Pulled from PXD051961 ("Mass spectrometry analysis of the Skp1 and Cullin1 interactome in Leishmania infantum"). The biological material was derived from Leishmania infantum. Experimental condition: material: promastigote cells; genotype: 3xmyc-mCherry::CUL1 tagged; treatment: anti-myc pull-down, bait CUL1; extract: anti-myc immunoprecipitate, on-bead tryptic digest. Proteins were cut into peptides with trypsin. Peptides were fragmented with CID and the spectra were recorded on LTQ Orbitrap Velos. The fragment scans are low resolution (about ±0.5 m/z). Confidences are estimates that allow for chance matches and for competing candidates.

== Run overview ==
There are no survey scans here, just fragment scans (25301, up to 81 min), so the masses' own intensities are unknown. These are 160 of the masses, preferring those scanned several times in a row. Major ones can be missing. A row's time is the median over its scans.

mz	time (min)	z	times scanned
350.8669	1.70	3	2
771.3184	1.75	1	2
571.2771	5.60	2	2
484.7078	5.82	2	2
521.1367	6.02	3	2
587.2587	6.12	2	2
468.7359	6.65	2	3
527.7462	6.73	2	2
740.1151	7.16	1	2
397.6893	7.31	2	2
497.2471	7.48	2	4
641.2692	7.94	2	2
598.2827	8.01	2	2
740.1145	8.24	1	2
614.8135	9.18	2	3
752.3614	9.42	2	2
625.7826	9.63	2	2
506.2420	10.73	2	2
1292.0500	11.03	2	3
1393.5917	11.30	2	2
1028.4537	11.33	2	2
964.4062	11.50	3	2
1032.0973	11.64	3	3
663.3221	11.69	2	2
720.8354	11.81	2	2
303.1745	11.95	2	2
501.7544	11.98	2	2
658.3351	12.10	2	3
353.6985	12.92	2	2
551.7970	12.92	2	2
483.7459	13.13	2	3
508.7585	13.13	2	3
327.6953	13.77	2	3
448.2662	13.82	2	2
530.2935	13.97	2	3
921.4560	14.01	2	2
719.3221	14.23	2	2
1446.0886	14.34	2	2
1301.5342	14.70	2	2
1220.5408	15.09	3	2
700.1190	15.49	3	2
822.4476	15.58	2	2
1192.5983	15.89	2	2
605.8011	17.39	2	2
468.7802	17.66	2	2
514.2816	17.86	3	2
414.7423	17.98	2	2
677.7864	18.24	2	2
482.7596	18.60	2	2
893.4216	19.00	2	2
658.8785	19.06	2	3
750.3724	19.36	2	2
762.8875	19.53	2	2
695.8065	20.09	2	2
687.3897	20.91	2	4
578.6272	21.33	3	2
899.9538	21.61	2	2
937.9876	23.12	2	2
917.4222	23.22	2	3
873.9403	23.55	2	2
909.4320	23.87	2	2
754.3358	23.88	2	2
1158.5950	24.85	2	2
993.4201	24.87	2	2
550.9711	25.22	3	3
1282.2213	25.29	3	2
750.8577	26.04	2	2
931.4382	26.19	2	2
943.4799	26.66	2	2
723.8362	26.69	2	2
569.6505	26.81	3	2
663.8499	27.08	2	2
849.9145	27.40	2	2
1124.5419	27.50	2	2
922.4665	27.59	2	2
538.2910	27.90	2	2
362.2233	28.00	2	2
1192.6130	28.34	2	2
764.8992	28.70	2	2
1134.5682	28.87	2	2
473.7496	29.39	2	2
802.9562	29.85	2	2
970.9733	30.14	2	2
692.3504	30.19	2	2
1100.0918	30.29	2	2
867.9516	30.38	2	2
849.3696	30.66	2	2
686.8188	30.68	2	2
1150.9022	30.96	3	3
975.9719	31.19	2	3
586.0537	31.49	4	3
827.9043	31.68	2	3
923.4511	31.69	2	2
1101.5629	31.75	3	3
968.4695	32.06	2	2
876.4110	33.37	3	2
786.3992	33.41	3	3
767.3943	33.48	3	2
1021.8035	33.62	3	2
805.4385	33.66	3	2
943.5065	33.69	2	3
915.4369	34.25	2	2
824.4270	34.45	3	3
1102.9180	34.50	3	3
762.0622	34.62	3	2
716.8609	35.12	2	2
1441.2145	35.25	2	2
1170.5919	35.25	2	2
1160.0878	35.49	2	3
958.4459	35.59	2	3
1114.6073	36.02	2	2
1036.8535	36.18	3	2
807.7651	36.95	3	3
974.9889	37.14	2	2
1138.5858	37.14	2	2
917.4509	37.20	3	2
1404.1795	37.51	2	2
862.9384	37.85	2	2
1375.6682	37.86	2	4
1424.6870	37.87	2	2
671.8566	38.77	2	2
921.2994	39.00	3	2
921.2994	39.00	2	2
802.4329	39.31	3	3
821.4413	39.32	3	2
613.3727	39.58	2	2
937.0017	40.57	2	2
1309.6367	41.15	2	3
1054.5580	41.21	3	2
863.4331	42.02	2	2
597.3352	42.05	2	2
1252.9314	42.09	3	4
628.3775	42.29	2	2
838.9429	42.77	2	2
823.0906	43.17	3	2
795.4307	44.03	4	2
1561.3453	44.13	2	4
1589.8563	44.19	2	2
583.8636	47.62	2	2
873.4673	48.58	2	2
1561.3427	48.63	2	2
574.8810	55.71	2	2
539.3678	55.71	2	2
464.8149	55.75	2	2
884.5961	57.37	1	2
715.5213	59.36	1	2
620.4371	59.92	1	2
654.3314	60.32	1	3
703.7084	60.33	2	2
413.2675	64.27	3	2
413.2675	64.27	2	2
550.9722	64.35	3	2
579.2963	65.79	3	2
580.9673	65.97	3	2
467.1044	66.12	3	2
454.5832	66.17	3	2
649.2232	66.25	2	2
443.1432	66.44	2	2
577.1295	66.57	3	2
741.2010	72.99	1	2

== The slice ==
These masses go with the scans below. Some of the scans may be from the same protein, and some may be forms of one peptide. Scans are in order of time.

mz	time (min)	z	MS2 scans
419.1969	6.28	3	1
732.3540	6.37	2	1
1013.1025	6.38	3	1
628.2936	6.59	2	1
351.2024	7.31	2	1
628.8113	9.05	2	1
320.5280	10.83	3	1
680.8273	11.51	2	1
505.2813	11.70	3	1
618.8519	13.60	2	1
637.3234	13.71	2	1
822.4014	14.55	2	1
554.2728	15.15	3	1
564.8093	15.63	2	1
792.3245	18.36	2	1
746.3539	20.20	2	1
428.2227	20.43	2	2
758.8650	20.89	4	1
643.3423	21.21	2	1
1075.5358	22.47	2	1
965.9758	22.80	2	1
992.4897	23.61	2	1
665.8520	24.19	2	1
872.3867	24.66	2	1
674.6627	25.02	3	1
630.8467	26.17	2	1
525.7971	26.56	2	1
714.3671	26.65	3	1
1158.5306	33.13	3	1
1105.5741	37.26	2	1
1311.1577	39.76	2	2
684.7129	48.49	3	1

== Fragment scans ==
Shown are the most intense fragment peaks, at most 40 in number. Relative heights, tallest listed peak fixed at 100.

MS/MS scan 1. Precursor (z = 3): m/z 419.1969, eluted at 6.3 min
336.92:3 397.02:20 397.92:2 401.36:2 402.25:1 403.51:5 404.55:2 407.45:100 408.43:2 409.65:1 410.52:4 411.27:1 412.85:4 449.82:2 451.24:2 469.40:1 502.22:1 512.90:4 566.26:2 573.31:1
Peptide candidates:
1. KAC[Carbamidomethyl]AASTDFER 90%
Annotation: 566.26 y4

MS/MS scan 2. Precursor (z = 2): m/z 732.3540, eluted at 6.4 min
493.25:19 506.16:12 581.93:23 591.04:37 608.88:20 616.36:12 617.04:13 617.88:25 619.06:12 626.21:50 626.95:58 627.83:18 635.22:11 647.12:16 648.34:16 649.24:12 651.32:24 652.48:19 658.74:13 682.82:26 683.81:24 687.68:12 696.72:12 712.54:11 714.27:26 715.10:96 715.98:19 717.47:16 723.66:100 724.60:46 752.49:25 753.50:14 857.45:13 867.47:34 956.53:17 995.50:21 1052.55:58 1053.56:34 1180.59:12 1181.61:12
Peptide candidates:
1. VLAQGQDTSAC[Carbamidomethyl]ASR 99%
Annotation: 493.25 y4, 591.04 y11++, 626.21 y12++, 651.32 y6, 682.82 y13++, 712.54 b7, 723.66 prec-H2O++, 752.49 y7, 753.50 y7 13C, 867.47 y8, 995.50 y9, 1052.55 y10, 1053.56 y10 13C, 1180.59 y11

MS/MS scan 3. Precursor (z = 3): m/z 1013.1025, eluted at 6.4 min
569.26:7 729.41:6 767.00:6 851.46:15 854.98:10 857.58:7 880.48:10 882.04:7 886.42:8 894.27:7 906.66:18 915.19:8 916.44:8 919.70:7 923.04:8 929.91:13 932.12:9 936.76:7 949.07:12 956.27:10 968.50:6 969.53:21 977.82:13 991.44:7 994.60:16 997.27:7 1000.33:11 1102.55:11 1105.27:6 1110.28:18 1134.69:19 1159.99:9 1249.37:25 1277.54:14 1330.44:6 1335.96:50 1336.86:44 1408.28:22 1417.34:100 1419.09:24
Peptide candidates:
1. VVTPPQPHGDADEGKKGLDGEDDDDEDAD as its M+1 isotope 55%
Annotation: 857.58 b17++, 906.66 b26+++, 968.50 b28+++, 969.53 y18++, 1000.33 b20++

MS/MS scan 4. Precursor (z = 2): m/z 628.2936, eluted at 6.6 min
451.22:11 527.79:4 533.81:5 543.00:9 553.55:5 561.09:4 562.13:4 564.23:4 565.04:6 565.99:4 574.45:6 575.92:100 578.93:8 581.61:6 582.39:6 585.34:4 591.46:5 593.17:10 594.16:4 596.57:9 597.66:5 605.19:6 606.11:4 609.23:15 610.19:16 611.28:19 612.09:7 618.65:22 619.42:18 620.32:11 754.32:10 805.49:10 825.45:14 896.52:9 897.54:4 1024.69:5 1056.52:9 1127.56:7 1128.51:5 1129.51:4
Peptide candidates:
1. KAC[Carbamidomethyl]AASTDFER 99%
Annotation: 451.22 y3, 564.23 y10++, 754.32 y6, 805.49 b8, 825.45 y7, 896.52 y8, 897.54 y8 13C, 1056.52 y9, 1127.56 y10, 1128.51 y10 13C

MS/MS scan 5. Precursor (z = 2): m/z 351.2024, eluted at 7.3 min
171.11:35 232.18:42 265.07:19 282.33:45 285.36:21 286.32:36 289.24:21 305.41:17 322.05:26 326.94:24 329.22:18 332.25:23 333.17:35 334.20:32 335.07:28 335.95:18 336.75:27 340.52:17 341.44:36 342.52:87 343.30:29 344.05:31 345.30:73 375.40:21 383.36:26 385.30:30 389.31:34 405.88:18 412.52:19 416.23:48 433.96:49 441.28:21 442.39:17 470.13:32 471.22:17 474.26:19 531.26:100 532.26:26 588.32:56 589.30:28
Peptide candidates:
1. LGDAIGR 90%
Annotation: 171.11 b2, 232.18 y2, 329.22 a4, 342.52 prec-H2O++, 345.30 y3, 416.23 y4, 531.26 y5, 532.26 y5 13C, 588.32 y6, 589.30 y6 13C

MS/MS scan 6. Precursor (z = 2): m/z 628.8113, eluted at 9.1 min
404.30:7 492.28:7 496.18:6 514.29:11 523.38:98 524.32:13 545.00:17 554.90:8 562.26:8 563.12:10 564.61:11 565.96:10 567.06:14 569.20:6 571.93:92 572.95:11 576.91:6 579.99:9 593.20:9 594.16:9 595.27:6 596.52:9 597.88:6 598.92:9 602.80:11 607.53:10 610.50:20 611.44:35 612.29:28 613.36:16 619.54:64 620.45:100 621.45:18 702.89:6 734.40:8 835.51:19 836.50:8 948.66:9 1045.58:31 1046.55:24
Peptide candidates:
1. NPPISEGSAGAEK 99%
Annotation: 492.28 b5-NH3, 523.38 y11++, 562.26 y6, 571.93 y12++, 619.54 y7, 835.51 y9, 948.66 y10, 1045.58 y11, 1046.55 y11 13C

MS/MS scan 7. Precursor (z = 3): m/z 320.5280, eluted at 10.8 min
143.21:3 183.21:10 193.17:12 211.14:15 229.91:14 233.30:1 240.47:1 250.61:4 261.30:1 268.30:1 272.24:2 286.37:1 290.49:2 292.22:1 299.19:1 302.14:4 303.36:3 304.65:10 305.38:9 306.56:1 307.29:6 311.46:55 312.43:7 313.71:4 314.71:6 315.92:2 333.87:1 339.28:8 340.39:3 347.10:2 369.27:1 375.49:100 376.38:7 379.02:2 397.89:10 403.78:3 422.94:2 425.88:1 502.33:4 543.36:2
Peptide candidates: none found

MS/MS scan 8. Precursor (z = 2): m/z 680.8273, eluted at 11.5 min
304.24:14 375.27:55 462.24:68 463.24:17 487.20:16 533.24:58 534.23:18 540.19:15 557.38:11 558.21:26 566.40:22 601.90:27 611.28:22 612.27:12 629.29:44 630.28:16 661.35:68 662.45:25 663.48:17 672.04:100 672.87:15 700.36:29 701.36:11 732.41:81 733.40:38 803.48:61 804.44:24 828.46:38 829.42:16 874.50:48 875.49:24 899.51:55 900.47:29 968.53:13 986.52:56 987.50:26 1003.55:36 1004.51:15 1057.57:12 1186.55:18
Peptide candidates:
1. ASAQEAAAQASAER 99%
Annotation: 304.24 y2, 375.27 y3, 462.24 y4, 463.24 y4 13C, 487.20 b5, 533.24 y5, 534.23 y5 13C, 540.19 b6-H2O, 557.38 y11-H2O++, 558.21 b6, 566.40 y11++, 601.90 y12++, 611.28 b7-H2O, 629.29 b7, 630.28 b7 13C, 661.35 y6, 662.45 y6 13C, 672.04 prec-H2O++, 700.36 b8, 701.36 b8 13C, 732.41 y7, 733.40 y7 13C, 803.48 y8, 804.44 y8 13C, 828.46 b9, 829.42 b9 13C, 874.50 y9, 875.49 y9 13C, 899.51 b10, 900.47 b10 13C, 968.53 b11-H2O, 986.52 b11, 987.50 b11 13C, 1003.55 y10, 1004.51 y10 13C, 1057.57 b12, 1186.55 b13

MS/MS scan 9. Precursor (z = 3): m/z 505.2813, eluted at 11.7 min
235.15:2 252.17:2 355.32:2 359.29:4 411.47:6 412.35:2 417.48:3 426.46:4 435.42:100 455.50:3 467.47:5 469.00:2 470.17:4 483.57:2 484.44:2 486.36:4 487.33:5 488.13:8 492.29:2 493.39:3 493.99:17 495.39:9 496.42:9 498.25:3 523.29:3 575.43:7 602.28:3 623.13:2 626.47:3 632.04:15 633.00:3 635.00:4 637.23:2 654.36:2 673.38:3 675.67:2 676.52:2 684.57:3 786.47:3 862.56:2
Peptide candidates:
1. NHLLTNPHNNIVK 99%
Annotation: 252.17 b2, 359.29 y3, 411.47 y7++, 575.43 y10++, 632.04 y11++, 635.00 b11++, 684.57 b12++

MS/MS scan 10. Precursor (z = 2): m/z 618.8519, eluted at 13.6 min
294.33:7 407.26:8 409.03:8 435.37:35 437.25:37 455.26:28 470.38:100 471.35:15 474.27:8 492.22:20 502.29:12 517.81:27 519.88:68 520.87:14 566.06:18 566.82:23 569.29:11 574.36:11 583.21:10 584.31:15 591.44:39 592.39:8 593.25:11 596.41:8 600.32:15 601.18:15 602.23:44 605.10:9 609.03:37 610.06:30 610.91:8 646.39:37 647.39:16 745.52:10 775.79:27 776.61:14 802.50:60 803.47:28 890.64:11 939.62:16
Peptide candidates:
1. VVVHGVPSDVTK 99%
Annotation: 407.26 a4, 435.37 b4, 470.38 y9++, 474.27 b5-H2O, 492.22 b5, 519.88 y10++, 569.29 y11++, 591.44 b6, 592.39 b6 13C, 646.39 y6, 647.39 y6 13C, 745.52 y7, 802.50 y8, 803.47 y8 13C, 890.64 b9, 939.62 y9

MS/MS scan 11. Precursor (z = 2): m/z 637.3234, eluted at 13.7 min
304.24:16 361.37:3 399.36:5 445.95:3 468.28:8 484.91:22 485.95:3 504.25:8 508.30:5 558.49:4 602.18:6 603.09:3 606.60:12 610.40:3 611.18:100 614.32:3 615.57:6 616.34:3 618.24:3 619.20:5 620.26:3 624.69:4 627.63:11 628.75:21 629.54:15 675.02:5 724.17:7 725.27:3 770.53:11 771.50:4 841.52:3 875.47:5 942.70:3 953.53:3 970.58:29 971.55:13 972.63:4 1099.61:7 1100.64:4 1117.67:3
Peptide candidates:
1. RLELEEAEER 99%
Annotation: 304.24 y2, 399.36 b3, 504.25 y4, 770.53 b6, 771.50 b6 13C, 841.52 b7, 875.47 y7, 953.53 b8-NH3, 970.58 b8, 971.55 b8 13C, 1117.67 y9

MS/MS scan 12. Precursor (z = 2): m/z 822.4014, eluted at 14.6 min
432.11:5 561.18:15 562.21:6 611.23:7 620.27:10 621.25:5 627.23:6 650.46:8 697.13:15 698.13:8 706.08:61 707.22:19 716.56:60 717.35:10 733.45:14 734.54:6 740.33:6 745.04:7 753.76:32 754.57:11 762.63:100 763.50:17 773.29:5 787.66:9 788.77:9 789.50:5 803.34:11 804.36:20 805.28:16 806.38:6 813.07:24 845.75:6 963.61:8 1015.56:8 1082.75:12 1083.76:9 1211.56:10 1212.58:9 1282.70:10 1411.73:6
Peptide candidates:
1. VLPEEGEEGSGAGVTGR 90%
Annotation: 432.11 y4, 716.56 y15++

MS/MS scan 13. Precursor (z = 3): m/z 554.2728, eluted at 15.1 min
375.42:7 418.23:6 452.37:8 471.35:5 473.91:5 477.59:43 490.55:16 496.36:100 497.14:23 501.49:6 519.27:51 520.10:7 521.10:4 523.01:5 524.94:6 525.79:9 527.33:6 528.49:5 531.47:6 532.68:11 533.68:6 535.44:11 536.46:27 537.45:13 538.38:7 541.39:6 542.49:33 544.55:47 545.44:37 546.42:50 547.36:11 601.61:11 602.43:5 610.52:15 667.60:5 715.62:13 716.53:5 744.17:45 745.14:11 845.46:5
Peptide candidates:
1. SSGPLQTSSTQHAFGR 90%
Annotation: 452.37 y8++, 473.91 b10++, 477.59 y13+++, 546.42 y10++, 610.52 y11++, 715.62 y13++ or b14++, 744.17 y14++ or b15++, 845.46 b9

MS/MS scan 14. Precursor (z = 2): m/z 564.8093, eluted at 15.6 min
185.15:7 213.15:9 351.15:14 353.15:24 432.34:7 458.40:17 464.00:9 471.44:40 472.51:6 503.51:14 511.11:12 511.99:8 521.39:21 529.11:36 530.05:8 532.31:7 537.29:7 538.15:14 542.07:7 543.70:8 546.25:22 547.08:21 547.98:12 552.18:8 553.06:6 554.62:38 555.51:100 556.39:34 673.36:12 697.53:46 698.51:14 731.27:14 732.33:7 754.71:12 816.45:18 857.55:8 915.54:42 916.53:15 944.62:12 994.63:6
Peptide candidates:
1. SPSC[Carbamidomethyl]PLVVAAK 98%
Annotation: 185.15 b2, 432.34 b4, 464.00 y9-H2O++, 511.11 b5-H2O, 521.39 y10++, 529.11 b5, 530.05 b5 13C, 555.51 prec-H2O++, 697.53 y7, 698.51 y7 13C, 857.55 y8, 944.62 y9

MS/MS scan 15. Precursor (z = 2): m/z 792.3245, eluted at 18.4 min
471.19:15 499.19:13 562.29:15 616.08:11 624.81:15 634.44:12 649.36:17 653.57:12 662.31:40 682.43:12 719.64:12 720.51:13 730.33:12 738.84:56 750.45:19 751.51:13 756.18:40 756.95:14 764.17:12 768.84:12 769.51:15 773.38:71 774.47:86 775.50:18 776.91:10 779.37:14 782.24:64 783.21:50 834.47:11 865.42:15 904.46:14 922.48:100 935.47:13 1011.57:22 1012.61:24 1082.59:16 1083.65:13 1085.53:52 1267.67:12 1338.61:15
Peptide candidates:
1. GYDYYGDTSNMAAR 99%
Annotation: 471.19 a4, 499.19 b4, 562.29 y5, 624.81 y11++, 649.36 y6, 662.31 b5, 682.43 y12++, 750.45 y7, 764.17 y13++, 834.47 b7, 865.42 y8, 904.46 y9-H2O, 922.48 y9, 935.47 b8, 1085.53 y10, 1338.61 b12

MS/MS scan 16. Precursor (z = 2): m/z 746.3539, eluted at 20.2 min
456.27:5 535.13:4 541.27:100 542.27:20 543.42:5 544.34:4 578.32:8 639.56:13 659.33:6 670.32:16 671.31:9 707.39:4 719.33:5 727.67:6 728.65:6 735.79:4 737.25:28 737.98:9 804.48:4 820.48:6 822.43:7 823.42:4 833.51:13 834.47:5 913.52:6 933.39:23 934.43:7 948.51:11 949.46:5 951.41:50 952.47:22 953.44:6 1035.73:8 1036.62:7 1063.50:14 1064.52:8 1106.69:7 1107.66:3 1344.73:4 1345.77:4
Peptide candidates:
1. VDTLDDYEPPTAR 99%
Annotation: 541.27 y5, 542.27 y5 13C, 544.34 b5, 639.56 y11++, 659.33 b6, 670.32 y6, 671.31 y6 13C, 737.25 prec-H2O++, 804.48 b7-H2O, 822.43 b7, 823.42 b7 13C, 833.51 y7, 834.47 y7 13C, 933.39 b8-H2O, 948.51 y8, 949.46 y8 13C, 951.41 b8, 952.47 b8 13C, 1063.50 y9, 1064.52 y9 13C

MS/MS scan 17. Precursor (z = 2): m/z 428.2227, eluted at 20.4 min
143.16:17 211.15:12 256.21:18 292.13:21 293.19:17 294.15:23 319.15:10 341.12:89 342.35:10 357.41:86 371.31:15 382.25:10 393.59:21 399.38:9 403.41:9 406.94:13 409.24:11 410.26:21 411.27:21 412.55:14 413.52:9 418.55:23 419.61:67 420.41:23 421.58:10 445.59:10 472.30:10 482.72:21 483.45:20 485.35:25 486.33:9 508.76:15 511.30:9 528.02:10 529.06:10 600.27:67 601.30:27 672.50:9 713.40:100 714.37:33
Peptide candidates:
1. AALDFYR 75%
Annotation: 143.16 b2, 256.21 b3, 357.41 y5++, 371.31 b4, 419.61 prec-H2O++, 485.35 y3, 486.33 y3 13C, 600.27 y4, 601.30 y4 13C, 713.40 y5, 714.37 y5 13C

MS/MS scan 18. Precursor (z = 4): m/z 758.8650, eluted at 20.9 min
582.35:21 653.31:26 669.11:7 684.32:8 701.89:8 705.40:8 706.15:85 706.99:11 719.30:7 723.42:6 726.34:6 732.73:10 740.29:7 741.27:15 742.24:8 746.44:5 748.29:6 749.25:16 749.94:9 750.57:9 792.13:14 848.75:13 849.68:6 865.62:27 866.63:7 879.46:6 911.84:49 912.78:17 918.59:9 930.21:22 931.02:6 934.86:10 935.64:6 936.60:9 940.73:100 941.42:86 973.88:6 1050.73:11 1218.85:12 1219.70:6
Peptide candidates:
1. LVSPAKPHEDVYIYDDEEDRVEQ[Deamidated]ER 40%
2. LVSPAKPHEDVYIYDDEEDRVEQER as its M+1 isotope 35%
Annotation (best match): 653.31 y10++, 669.11 b12++, 848.75 y13++, 879.46 y21+++, 911.84 y22+++, 930.21 y14++, 940.73 y23+++, 973.88 y24+++, 1218.85 y19++

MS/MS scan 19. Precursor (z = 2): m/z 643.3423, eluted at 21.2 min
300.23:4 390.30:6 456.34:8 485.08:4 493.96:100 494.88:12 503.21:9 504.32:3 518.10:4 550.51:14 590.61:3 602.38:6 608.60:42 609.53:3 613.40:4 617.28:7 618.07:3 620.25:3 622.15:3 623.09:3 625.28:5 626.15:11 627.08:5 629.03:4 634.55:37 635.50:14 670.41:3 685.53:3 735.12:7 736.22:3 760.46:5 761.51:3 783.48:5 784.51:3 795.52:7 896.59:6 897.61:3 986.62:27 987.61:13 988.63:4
Peptide candidates:
1. ADIPESAVLNTR 99%
Annotation: 300.23 b3, 390.30 y3, 493.96 y9++, 503.21 y4, 504.32 y4 13C, 550.51 y10++, 602.38 y5, 613.40 b6, 634.55 prec-H2O++, 760.46 y7, 783.48 b8, 784.51 b8 13C, 896.59 b9, 897.61 b9 13C, 986.62 y9, 987.61 y9 13C

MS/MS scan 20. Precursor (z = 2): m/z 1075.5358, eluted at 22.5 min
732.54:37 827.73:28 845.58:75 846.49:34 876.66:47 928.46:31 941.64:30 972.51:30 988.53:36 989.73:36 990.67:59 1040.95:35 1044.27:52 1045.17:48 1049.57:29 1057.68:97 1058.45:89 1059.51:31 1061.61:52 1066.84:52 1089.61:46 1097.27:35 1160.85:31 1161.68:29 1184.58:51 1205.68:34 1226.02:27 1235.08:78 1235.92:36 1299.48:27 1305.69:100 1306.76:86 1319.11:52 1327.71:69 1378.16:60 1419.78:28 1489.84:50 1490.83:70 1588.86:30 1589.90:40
Peptide candidates:
1. KTATC[Carbamidomethyl]VAITDVNAEDEATLK 90%
Annotation: 732.54 b7, 827.73 b8-H2O, 845.58 b8, 846.49 b8 13C, 876.66 y8, 972.51 y9-H2O, 990.67 y9, 1061.61 b10, 1066.84 prec-H2O++, 1089.61 y10, 1160.85 b11, 1305.69 y12, 1306.76 y12 13C, 1489.84 y14, 1588.86 y15, 1589.90 b15

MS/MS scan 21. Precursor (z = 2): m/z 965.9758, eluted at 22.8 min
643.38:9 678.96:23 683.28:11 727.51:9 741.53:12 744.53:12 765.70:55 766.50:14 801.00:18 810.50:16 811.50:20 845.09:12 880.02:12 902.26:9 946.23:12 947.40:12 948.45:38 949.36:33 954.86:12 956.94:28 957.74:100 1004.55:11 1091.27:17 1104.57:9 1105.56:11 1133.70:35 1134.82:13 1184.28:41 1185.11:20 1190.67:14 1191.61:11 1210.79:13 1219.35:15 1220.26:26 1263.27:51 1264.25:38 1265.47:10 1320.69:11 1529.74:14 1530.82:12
Peptide candidates:
1. QSSVPLEGEGHPEVFYR 90%
Annotation: 741.53 b7, 765.70 y13++, 810.50 y6, 902.26 y16++, 956.94 prec-H2O++, 1004.55 y8, 1104.57 b11-NH3, 1133.70 y9, 1134.82 y9 13C, 1190.67 y10, 1191.61 y10 13C, 1529.74 y13, 1530.82 y13 13C

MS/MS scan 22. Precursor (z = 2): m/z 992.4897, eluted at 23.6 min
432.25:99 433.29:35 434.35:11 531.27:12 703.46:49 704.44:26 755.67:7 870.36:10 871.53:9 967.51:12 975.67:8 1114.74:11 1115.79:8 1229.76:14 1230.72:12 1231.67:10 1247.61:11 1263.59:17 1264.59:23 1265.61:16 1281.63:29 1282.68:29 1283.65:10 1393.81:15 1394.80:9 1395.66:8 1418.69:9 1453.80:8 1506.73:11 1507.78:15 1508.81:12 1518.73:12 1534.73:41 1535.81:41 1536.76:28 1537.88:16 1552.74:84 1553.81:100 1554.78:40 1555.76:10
Peptide candidates:
1. SAATFNYDNPTVTAVPSTK 90%
Annotation: 432.25 y4, 433.29 y4 13C, 531.27 y5, 703.46 y7, 704.44 y7 13C, 870.36 b8, 1114.74 y11, 1115.79 y11 13C, 1229.76 y12, 1230.72 y12 13C, 1263.59 b12-H2O, 1264.59 b12-NH3, 1265.61 b12-NH3 13C, 1281.63 b12, 1282.68 b12 13C, 1453.80 b14, 1506.73 y14, 1534.73 b15-H2O, 1535.81 b15-H2O 13C, 1552.74 b15, 1553.81 b15 13C

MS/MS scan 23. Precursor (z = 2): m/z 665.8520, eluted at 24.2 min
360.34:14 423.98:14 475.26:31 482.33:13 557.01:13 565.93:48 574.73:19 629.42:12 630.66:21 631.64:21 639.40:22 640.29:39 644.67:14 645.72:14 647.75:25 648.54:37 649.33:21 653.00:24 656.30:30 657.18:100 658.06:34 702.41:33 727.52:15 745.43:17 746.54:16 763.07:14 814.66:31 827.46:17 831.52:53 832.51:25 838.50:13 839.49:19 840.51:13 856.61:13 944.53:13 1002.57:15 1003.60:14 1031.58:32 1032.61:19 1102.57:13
Peptide candidates:
1. VTVSLENLDNAR 99%
Annotation: 360.34 y3, 475.26 y4, 482.33 b5-H2O, 565.93 y10++, 629.42 b6, 657.18 prec-H2O++, 702.41 y6, 831.52 y7, 832.51 y7 13C, 838.50 b8-H2O, 839.49 b8-NH3, 840.51 b8-NH3 13C, 856.61 b8, 944.53 y8, 1031.58 y9, 1032.61 y9 13C

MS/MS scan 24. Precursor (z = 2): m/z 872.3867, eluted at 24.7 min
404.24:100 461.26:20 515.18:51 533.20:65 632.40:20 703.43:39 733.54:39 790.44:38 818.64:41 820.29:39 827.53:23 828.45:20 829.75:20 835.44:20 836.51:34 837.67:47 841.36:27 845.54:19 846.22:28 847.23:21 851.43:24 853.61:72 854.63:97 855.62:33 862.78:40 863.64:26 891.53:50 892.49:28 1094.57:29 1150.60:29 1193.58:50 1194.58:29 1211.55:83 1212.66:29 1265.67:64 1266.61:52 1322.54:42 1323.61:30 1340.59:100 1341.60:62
Peptide candidates:
1. DYTVDC[Carbamidomethyl]VTSAVEPC[Carbamidomethyl]K 99%
Annotation: 404.24 y3, 461.26 b4-H2O, 533.20 y4, 632.40 y5, 703.43 y6, 733.54 y13++, 790.44 y7, 835.44 b7-H2O, 891.53 y8, 892.49 y8 13C, 1094.57 b10-H2O, 1150.60 y10, 1193.58 b11-H2O, 1194.58 b11-H2O 13C, 1211.55 b11, 1212.66 b11 13C, 1265.67 y11, 1266.61 y11 13C, 1340.59 b12, 1341.60 b12 13C

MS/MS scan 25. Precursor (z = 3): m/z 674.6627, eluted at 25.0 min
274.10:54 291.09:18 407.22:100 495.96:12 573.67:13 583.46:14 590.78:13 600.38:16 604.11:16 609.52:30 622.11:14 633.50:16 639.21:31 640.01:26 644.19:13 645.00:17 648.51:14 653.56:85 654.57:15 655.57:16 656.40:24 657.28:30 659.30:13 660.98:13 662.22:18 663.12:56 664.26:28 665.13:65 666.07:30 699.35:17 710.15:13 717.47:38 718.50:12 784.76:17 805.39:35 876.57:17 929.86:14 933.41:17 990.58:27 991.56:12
Against scan 20, the neutral mass is about 128.09 Da lighter. Recurring here: scan 20's y8 and y9. Moved by the same mass: scan 20's b7 to 604.11 (b6 here), b8 to 717.47 (b7 here), b10 to 933.41 (b9 here).
Peptide candidates:
1. TATC[Carbamidomethyl]VAITDVNAEDEATLK 90%
Annotation: 274.10 b3, 495.96 y9++, 573.67 b11++, 600.38 b12-H2O++, 604.11 b6, 609.52 b12++, 653.56 y12++, 659.30 y6-NH3, 665.13 b13-H2O++, 699.35 b7-H2O, 710.15 y13++, 717.47 b7, 718.50 b7 13C, 805.39 y7, 876.57 y8, 933.41 b9, 990.58 y9, 991.56 y9 13C

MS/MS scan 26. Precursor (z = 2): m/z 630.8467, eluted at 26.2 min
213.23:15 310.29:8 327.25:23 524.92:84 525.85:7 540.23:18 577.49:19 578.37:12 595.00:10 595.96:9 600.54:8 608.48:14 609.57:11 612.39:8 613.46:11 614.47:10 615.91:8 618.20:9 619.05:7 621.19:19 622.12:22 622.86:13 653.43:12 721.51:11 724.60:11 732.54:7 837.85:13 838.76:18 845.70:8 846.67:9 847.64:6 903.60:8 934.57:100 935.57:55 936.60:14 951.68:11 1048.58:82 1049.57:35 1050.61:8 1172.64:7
Peptide candidates:
1. VLNPIAIDDYK 99%
Annotation: 213.23 b2, 327.25 b3, 524.92 y9++, 540.23 y4, 608.48 b6, 622.12 prec-H2O++, 653.43 y5, 721.51 b7, 724.60 y6, 934.57 y8, 935.57 y8 13C, 951.68 b9, 1048.58 y9, 1049.57 y9 13C

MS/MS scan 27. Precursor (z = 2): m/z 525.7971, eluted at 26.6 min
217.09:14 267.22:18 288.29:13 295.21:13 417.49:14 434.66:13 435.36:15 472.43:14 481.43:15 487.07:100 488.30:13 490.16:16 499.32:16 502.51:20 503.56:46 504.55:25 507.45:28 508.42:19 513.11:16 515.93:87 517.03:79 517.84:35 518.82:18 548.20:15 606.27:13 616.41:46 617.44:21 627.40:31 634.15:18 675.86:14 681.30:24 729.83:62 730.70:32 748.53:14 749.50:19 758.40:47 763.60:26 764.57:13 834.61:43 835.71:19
Peptide candidates:
1. TDAFLSAVVK 90%
Annotation: 217.09 b2, 288.29 b3, 435.36 b4, 503.56 y5, 548.20 b5, 616.41 y6, 763.60 y7, 764.57 y7 13C, 834.61 y8, 835.71 y8 13C

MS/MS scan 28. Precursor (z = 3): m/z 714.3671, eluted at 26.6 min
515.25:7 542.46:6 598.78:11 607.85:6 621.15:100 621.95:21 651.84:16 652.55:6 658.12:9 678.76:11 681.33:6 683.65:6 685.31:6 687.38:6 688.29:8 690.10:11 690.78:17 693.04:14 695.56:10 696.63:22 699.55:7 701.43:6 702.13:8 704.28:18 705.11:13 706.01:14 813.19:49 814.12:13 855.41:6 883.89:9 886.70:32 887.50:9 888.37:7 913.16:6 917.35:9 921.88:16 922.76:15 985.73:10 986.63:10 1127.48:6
Peptide candidates:
1. APQAFPTVDGAVVDTEGLHSK as its M+2 isotope 85%
Annotation: 515.25 b5, 690.10 y20+++, 813.19 y16++, 886.70 y17++, 913.16 y18-H2O++, 921.88 y18++, 985.73 y9 or y19++

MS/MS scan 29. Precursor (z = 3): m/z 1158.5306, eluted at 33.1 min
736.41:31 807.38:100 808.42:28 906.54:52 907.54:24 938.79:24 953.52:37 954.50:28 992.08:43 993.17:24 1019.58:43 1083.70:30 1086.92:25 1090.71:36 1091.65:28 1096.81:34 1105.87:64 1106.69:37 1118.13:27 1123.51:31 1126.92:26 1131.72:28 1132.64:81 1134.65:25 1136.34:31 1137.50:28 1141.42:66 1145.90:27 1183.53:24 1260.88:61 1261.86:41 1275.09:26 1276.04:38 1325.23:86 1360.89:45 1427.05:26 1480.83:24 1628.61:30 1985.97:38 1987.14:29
Peptide candidates:
1. SAEKDTYGTPVQQLTEEDGDMSALVANC[Carbamidomethyl]EDAK as its M+1 isotope 70%
2. SAEKDTYGTPVQQ[Deamidated]LTEEDGDMSALVANC[Carbamidomethyl]EDAK 10%
3. SAEKDTYGTPVQ[Deamidated]QLTEEDGDMSALVANC[Carbamidomethyl]EDAK 10%
Annotation (best match): 736.41 y6, 807.38 y7, 808.42 y7 13C, 906.54 y8, 907.54 y8 13C, 953.52 b9, 954.50 b9 13C, 1019.58 y9, 1090.71 y10, 1091.65 y10 13C, 1105.87 y30+++, 1131.72 b11-H2O, 1132.64 b11-NH3, 1260.88 y23++, 1275.09 b24-H2O++, 1480.83 y14, 1628.61 b30++

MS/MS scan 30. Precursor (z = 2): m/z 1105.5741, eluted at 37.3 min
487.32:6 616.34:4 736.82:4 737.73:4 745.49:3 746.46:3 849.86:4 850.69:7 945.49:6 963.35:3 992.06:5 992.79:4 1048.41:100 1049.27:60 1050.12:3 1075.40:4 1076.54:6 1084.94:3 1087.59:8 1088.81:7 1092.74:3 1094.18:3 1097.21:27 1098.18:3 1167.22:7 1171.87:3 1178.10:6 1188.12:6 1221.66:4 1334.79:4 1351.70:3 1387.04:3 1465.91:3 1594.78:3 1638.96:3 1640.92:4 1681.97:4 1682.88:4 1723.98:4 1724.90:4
Peptide candidates:
1. DLGLIPEEELRAEEEALQR 90%
Annotation: 487.32 y4, 616.34 y5, 736.82 y12++, 745.49 y6, 849.86 y14++, 945.49 y8, 1048.41 y18++, 1465.91 b13, 1594.78 b14, 1681.97 y14-NH3, 1682.88 y14-NH3 13C, 1723.98 b15, 1724.90 b15 13C

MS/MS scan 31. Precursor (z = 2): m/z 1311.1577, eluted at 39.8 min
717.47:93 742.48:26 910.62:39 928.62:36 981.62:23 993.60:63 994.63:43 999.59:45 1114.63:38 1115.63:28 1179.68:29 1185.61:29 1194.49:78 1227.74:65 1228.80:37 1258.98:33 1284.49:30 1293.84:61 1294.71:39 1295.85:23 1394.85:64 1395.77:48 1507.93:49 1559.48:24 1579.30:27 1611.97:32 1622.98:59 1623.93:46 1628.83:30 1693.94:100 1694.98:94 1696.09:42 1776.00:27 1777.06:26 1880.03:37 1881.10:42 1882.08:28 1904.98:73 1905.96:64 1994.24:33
Peptide candidates:
1. AYHEQLSVADITNSVFEPAGMLTK 90%
Annotation: 717.47 y7, 742.48 b6, 910.62 b8-H2O, 928.62 b8, 981.62 b9-H2O, 993.60 y9, 994.63 y9 13C, 999.59 b9, 1114.63 b10, 1115.63 b10 13C, 1179.68 y11, 1194.49 y22++, 1227.74 b11, 1228.80 b11 13C, 1293.84 y12, 1294.71 y12 13C, 1394.85 y13, 1395.77 y13 13C, 1507.93 y14, 1622.98 y15, 1623.93 y15 13C, 1628.83 b15, 1693.94 y16, 1694.98 y16 13C, 1776.00 b16, 1777.06 b16 13C, 1880.03 y18, 1881.10 y18 13C, 1904.98 b17, 1905.96 b17 13C

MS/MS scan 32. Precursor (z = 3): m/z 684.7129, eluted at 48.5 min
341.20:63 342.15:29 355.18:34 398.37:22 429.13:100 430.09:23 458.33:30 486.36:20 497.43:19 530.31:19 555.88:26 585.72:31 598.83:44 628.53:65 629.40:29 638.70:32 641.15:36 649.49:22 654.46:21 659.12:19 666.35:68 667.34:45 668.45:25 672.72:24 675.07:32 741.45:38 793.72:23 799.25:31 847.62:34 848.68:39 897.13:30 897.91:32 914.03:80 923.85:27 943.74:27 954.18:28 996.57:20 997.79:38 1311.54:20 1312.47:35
Peptide candidates:
1. IIEPDPTDDLSDIVAVVLK 90%
Annotation: 341.20 y3-H2O, 458.33 y4, 598.83 b11++, 628.53 y6, 629.40 y6 13C, 741.45 y7, 847.62 b16++, 848.68 y16++, 897.13 b17++, 943.74 y9, 996.57 b9, 1311.54 b12

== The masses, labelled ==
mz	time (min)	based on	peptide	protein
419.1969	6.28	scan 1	KAC[Carbamidomethyl]AASTDFER	Putative 40S ribosomal protein L14 (A4I011)
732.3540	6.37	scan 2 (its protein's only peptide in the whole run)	VLAQGQDTSAC[Carbamidomethyl]ASR	Hypothetical_protein_-_conserved (A0A6L0XMQ7) (rests on one peptide)
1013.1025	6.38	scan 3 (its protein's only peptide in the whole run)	VVTPPQPHGDADEGKKGLDGEDDDDEDAD as its M+1 isotope (uncertain)	Eukaryotic_initiation_factor_2a_-_putative (A0A6L0WLF7), if the peptide is right (rests on one peptide)
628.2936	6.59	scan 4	KAC[Carbamidomethyl]AASTDFER	Putative 40S ribosomal protein L14 (A4I011)
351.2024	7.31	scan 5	LGDAIGR	60S ribosomal protein L7a (A4HT78)
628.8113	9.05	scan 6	NPPISEGSAGAEK	Sodium stibogluconate resistance protein, putative (A4I6I2)
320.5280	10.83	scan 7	unknown	-
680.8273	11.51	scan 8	ASAQEAAAQASAER	Hypothetical_protein_-_conserved (A0A6L0XFL6)
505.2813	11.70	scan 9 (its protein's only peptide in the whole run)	NHLLTNPHNNIVK	SSU_ribosomal_protein_-_mitochondrial_-_putative (A0A6L0XE05) (rests on one peptide)
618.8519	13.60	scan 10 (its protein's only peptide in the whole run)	VVVHGVPSDVTK	RNA-binding_protein_-_putative (A0A6L0XM44) (rests on one peptide)
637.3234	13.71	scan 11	RLELEEAEER	Hypothetical_protein_-_conserved (A0A6L0XFL6)
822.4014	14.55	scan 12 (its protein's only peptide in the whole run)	VLPEEGEEGSGAGVTGR	Mitochondrial_glycoprotein_-_putative (A0A6L0WS72) (rests on one peptide)
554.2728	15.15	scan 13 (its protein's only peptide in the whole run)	SSGPLQTSSTQHAFGR	Short_chain_dehydrogenase_-_putative (A0A6L0Y1J0) (rests on one peptide)
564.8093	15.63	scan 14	SPSC[Carbamidomethyl]PLVVAAK	Hypothetical_protein_-_conserved (A0A6L0XGR3)
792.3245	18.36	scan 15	GYDYYGDTSNMAAR	RAC-B2
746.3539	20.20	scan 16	VDTLDDYEPPTAR	RAC-B2
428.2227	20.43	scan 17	AALDFYR (uncertain)	Hypothetical_protein_-_conserved (A0A6L0WRL0), if the peptide is right
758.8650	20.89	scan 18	LVSPAKPHEDVYIYDDEEDRVEQ[Deamidated]ER (only a guess)	Domain_of_uncharacterized_function_(DUF4139)_-_pu tative (A0A6L0XIZ9), if the peptide is right
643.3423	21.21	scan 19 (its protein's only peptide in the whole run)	ADIPESAVLNTR	Hypothetical_protein_-_conserved (A0A6L0XIJ0) (rests on one peptide)
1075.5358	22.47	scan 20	KTATC[Carbamidomethyl]VAITDVNAEDEATLK	60S ribosomal protein L7a (A4HT78)
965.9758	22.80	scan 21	QSSVPLEGEGHPEVFYR	Sodium stibogluconate resistance protein, putative (A4I6I2)
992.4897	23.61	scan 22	SAATFNYDNPTVTAVPSTK	RAC-B2
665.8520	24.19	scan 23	VTVSLENLDNAR	Hypothetical_protein_-_conserved (A0A6L0XGR3)
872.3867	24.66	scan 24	DYTVDC[Carbamidomethyl]VTSAVEPC[Carbamidomethyl]K	Domain_of_uncharacterized_function_(DUF4139)_-_pu tative (A0A6L0XIZ9)
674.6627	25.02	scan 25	TATC[Carbamidomethyl]VAITDVNAEDEATLK	60S ribosomal protein L7a (A4HT78)
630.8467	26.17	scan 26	VLNPIAIDDYK	Hypothetical_protein_-_conserved (A0A6L0WRL0)
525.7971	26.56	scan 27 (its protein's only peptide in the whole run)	TDAFLSAVVK	UBA/TS-N domain/CUE domain/Domain of uncharacterized function (DUF1771)/Smr domain containing protein (A0A6L0WHI9) (rests on one peptide)
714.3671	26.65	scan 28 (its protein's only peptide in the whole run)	APQAFPTVDGAVVDTEGLHSK as its M+2 isotope	Phosphatidylethanolamine-binding_protein_-_putative (A0A6L0XXL4) (rests on one peptide)
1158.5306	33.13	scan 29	SAEKDTYGTPVQQLTEEDGDMSALVANC[Carbamidomethyl]EDAK as its M+1 isotope (uncertain)	Hypothetical_protein_-_conserved (A0A6L0XFL6)
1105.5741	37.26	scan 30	DLGLIPEEELRAEEEALQR	Hypothetical_protein_-_conserved (A0A6L0XFL6)
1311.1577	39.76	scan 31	AYHEQLSVADITNSVFEPAGMLTK	Tubulin alpha chain (E9AGK7)
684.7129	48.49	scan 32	IIEPDPTDDLSDIVAVVLK	RAC-B2

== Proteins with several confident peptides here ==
- Scans 5, 20 and 25: 3 peptides of 60S ribosomal protein L7a (LINJ_07_0550, A4HT78). These scans cover residues 271-297 of its 348 residues.
- Scans 6 and 21: 2 peptides of Sodium stibogluconate resistance protein, putative (LinJ_31_3400, A4I6I2). These scans cover residues 44-60 and 551-563 of its 660 residues.
- Scans 8, 11, 29 and 30: 4 peptides of Hypothetical_protein_-_conserved (LINF_190017000, A0A6L0XFL6). These scans cover residues 60-78, 109-132 and 268-299 of its 371 residues.
- Scans 14 and 23: 2 peptides of Hypothetical_protein_-_conserved (LINF_260024900, A0A6L0XGR3). These scans cover residues 145-156 and 259-269 of its 803 residues.
- Scans 15, 16, 22 and 32: 4 peptides of adenylate cyclase (RAC-B2, A4HX85). These scans cover residues 111-129, 663-681, 1031-1043 and 1077-1090 of its 1399 residues.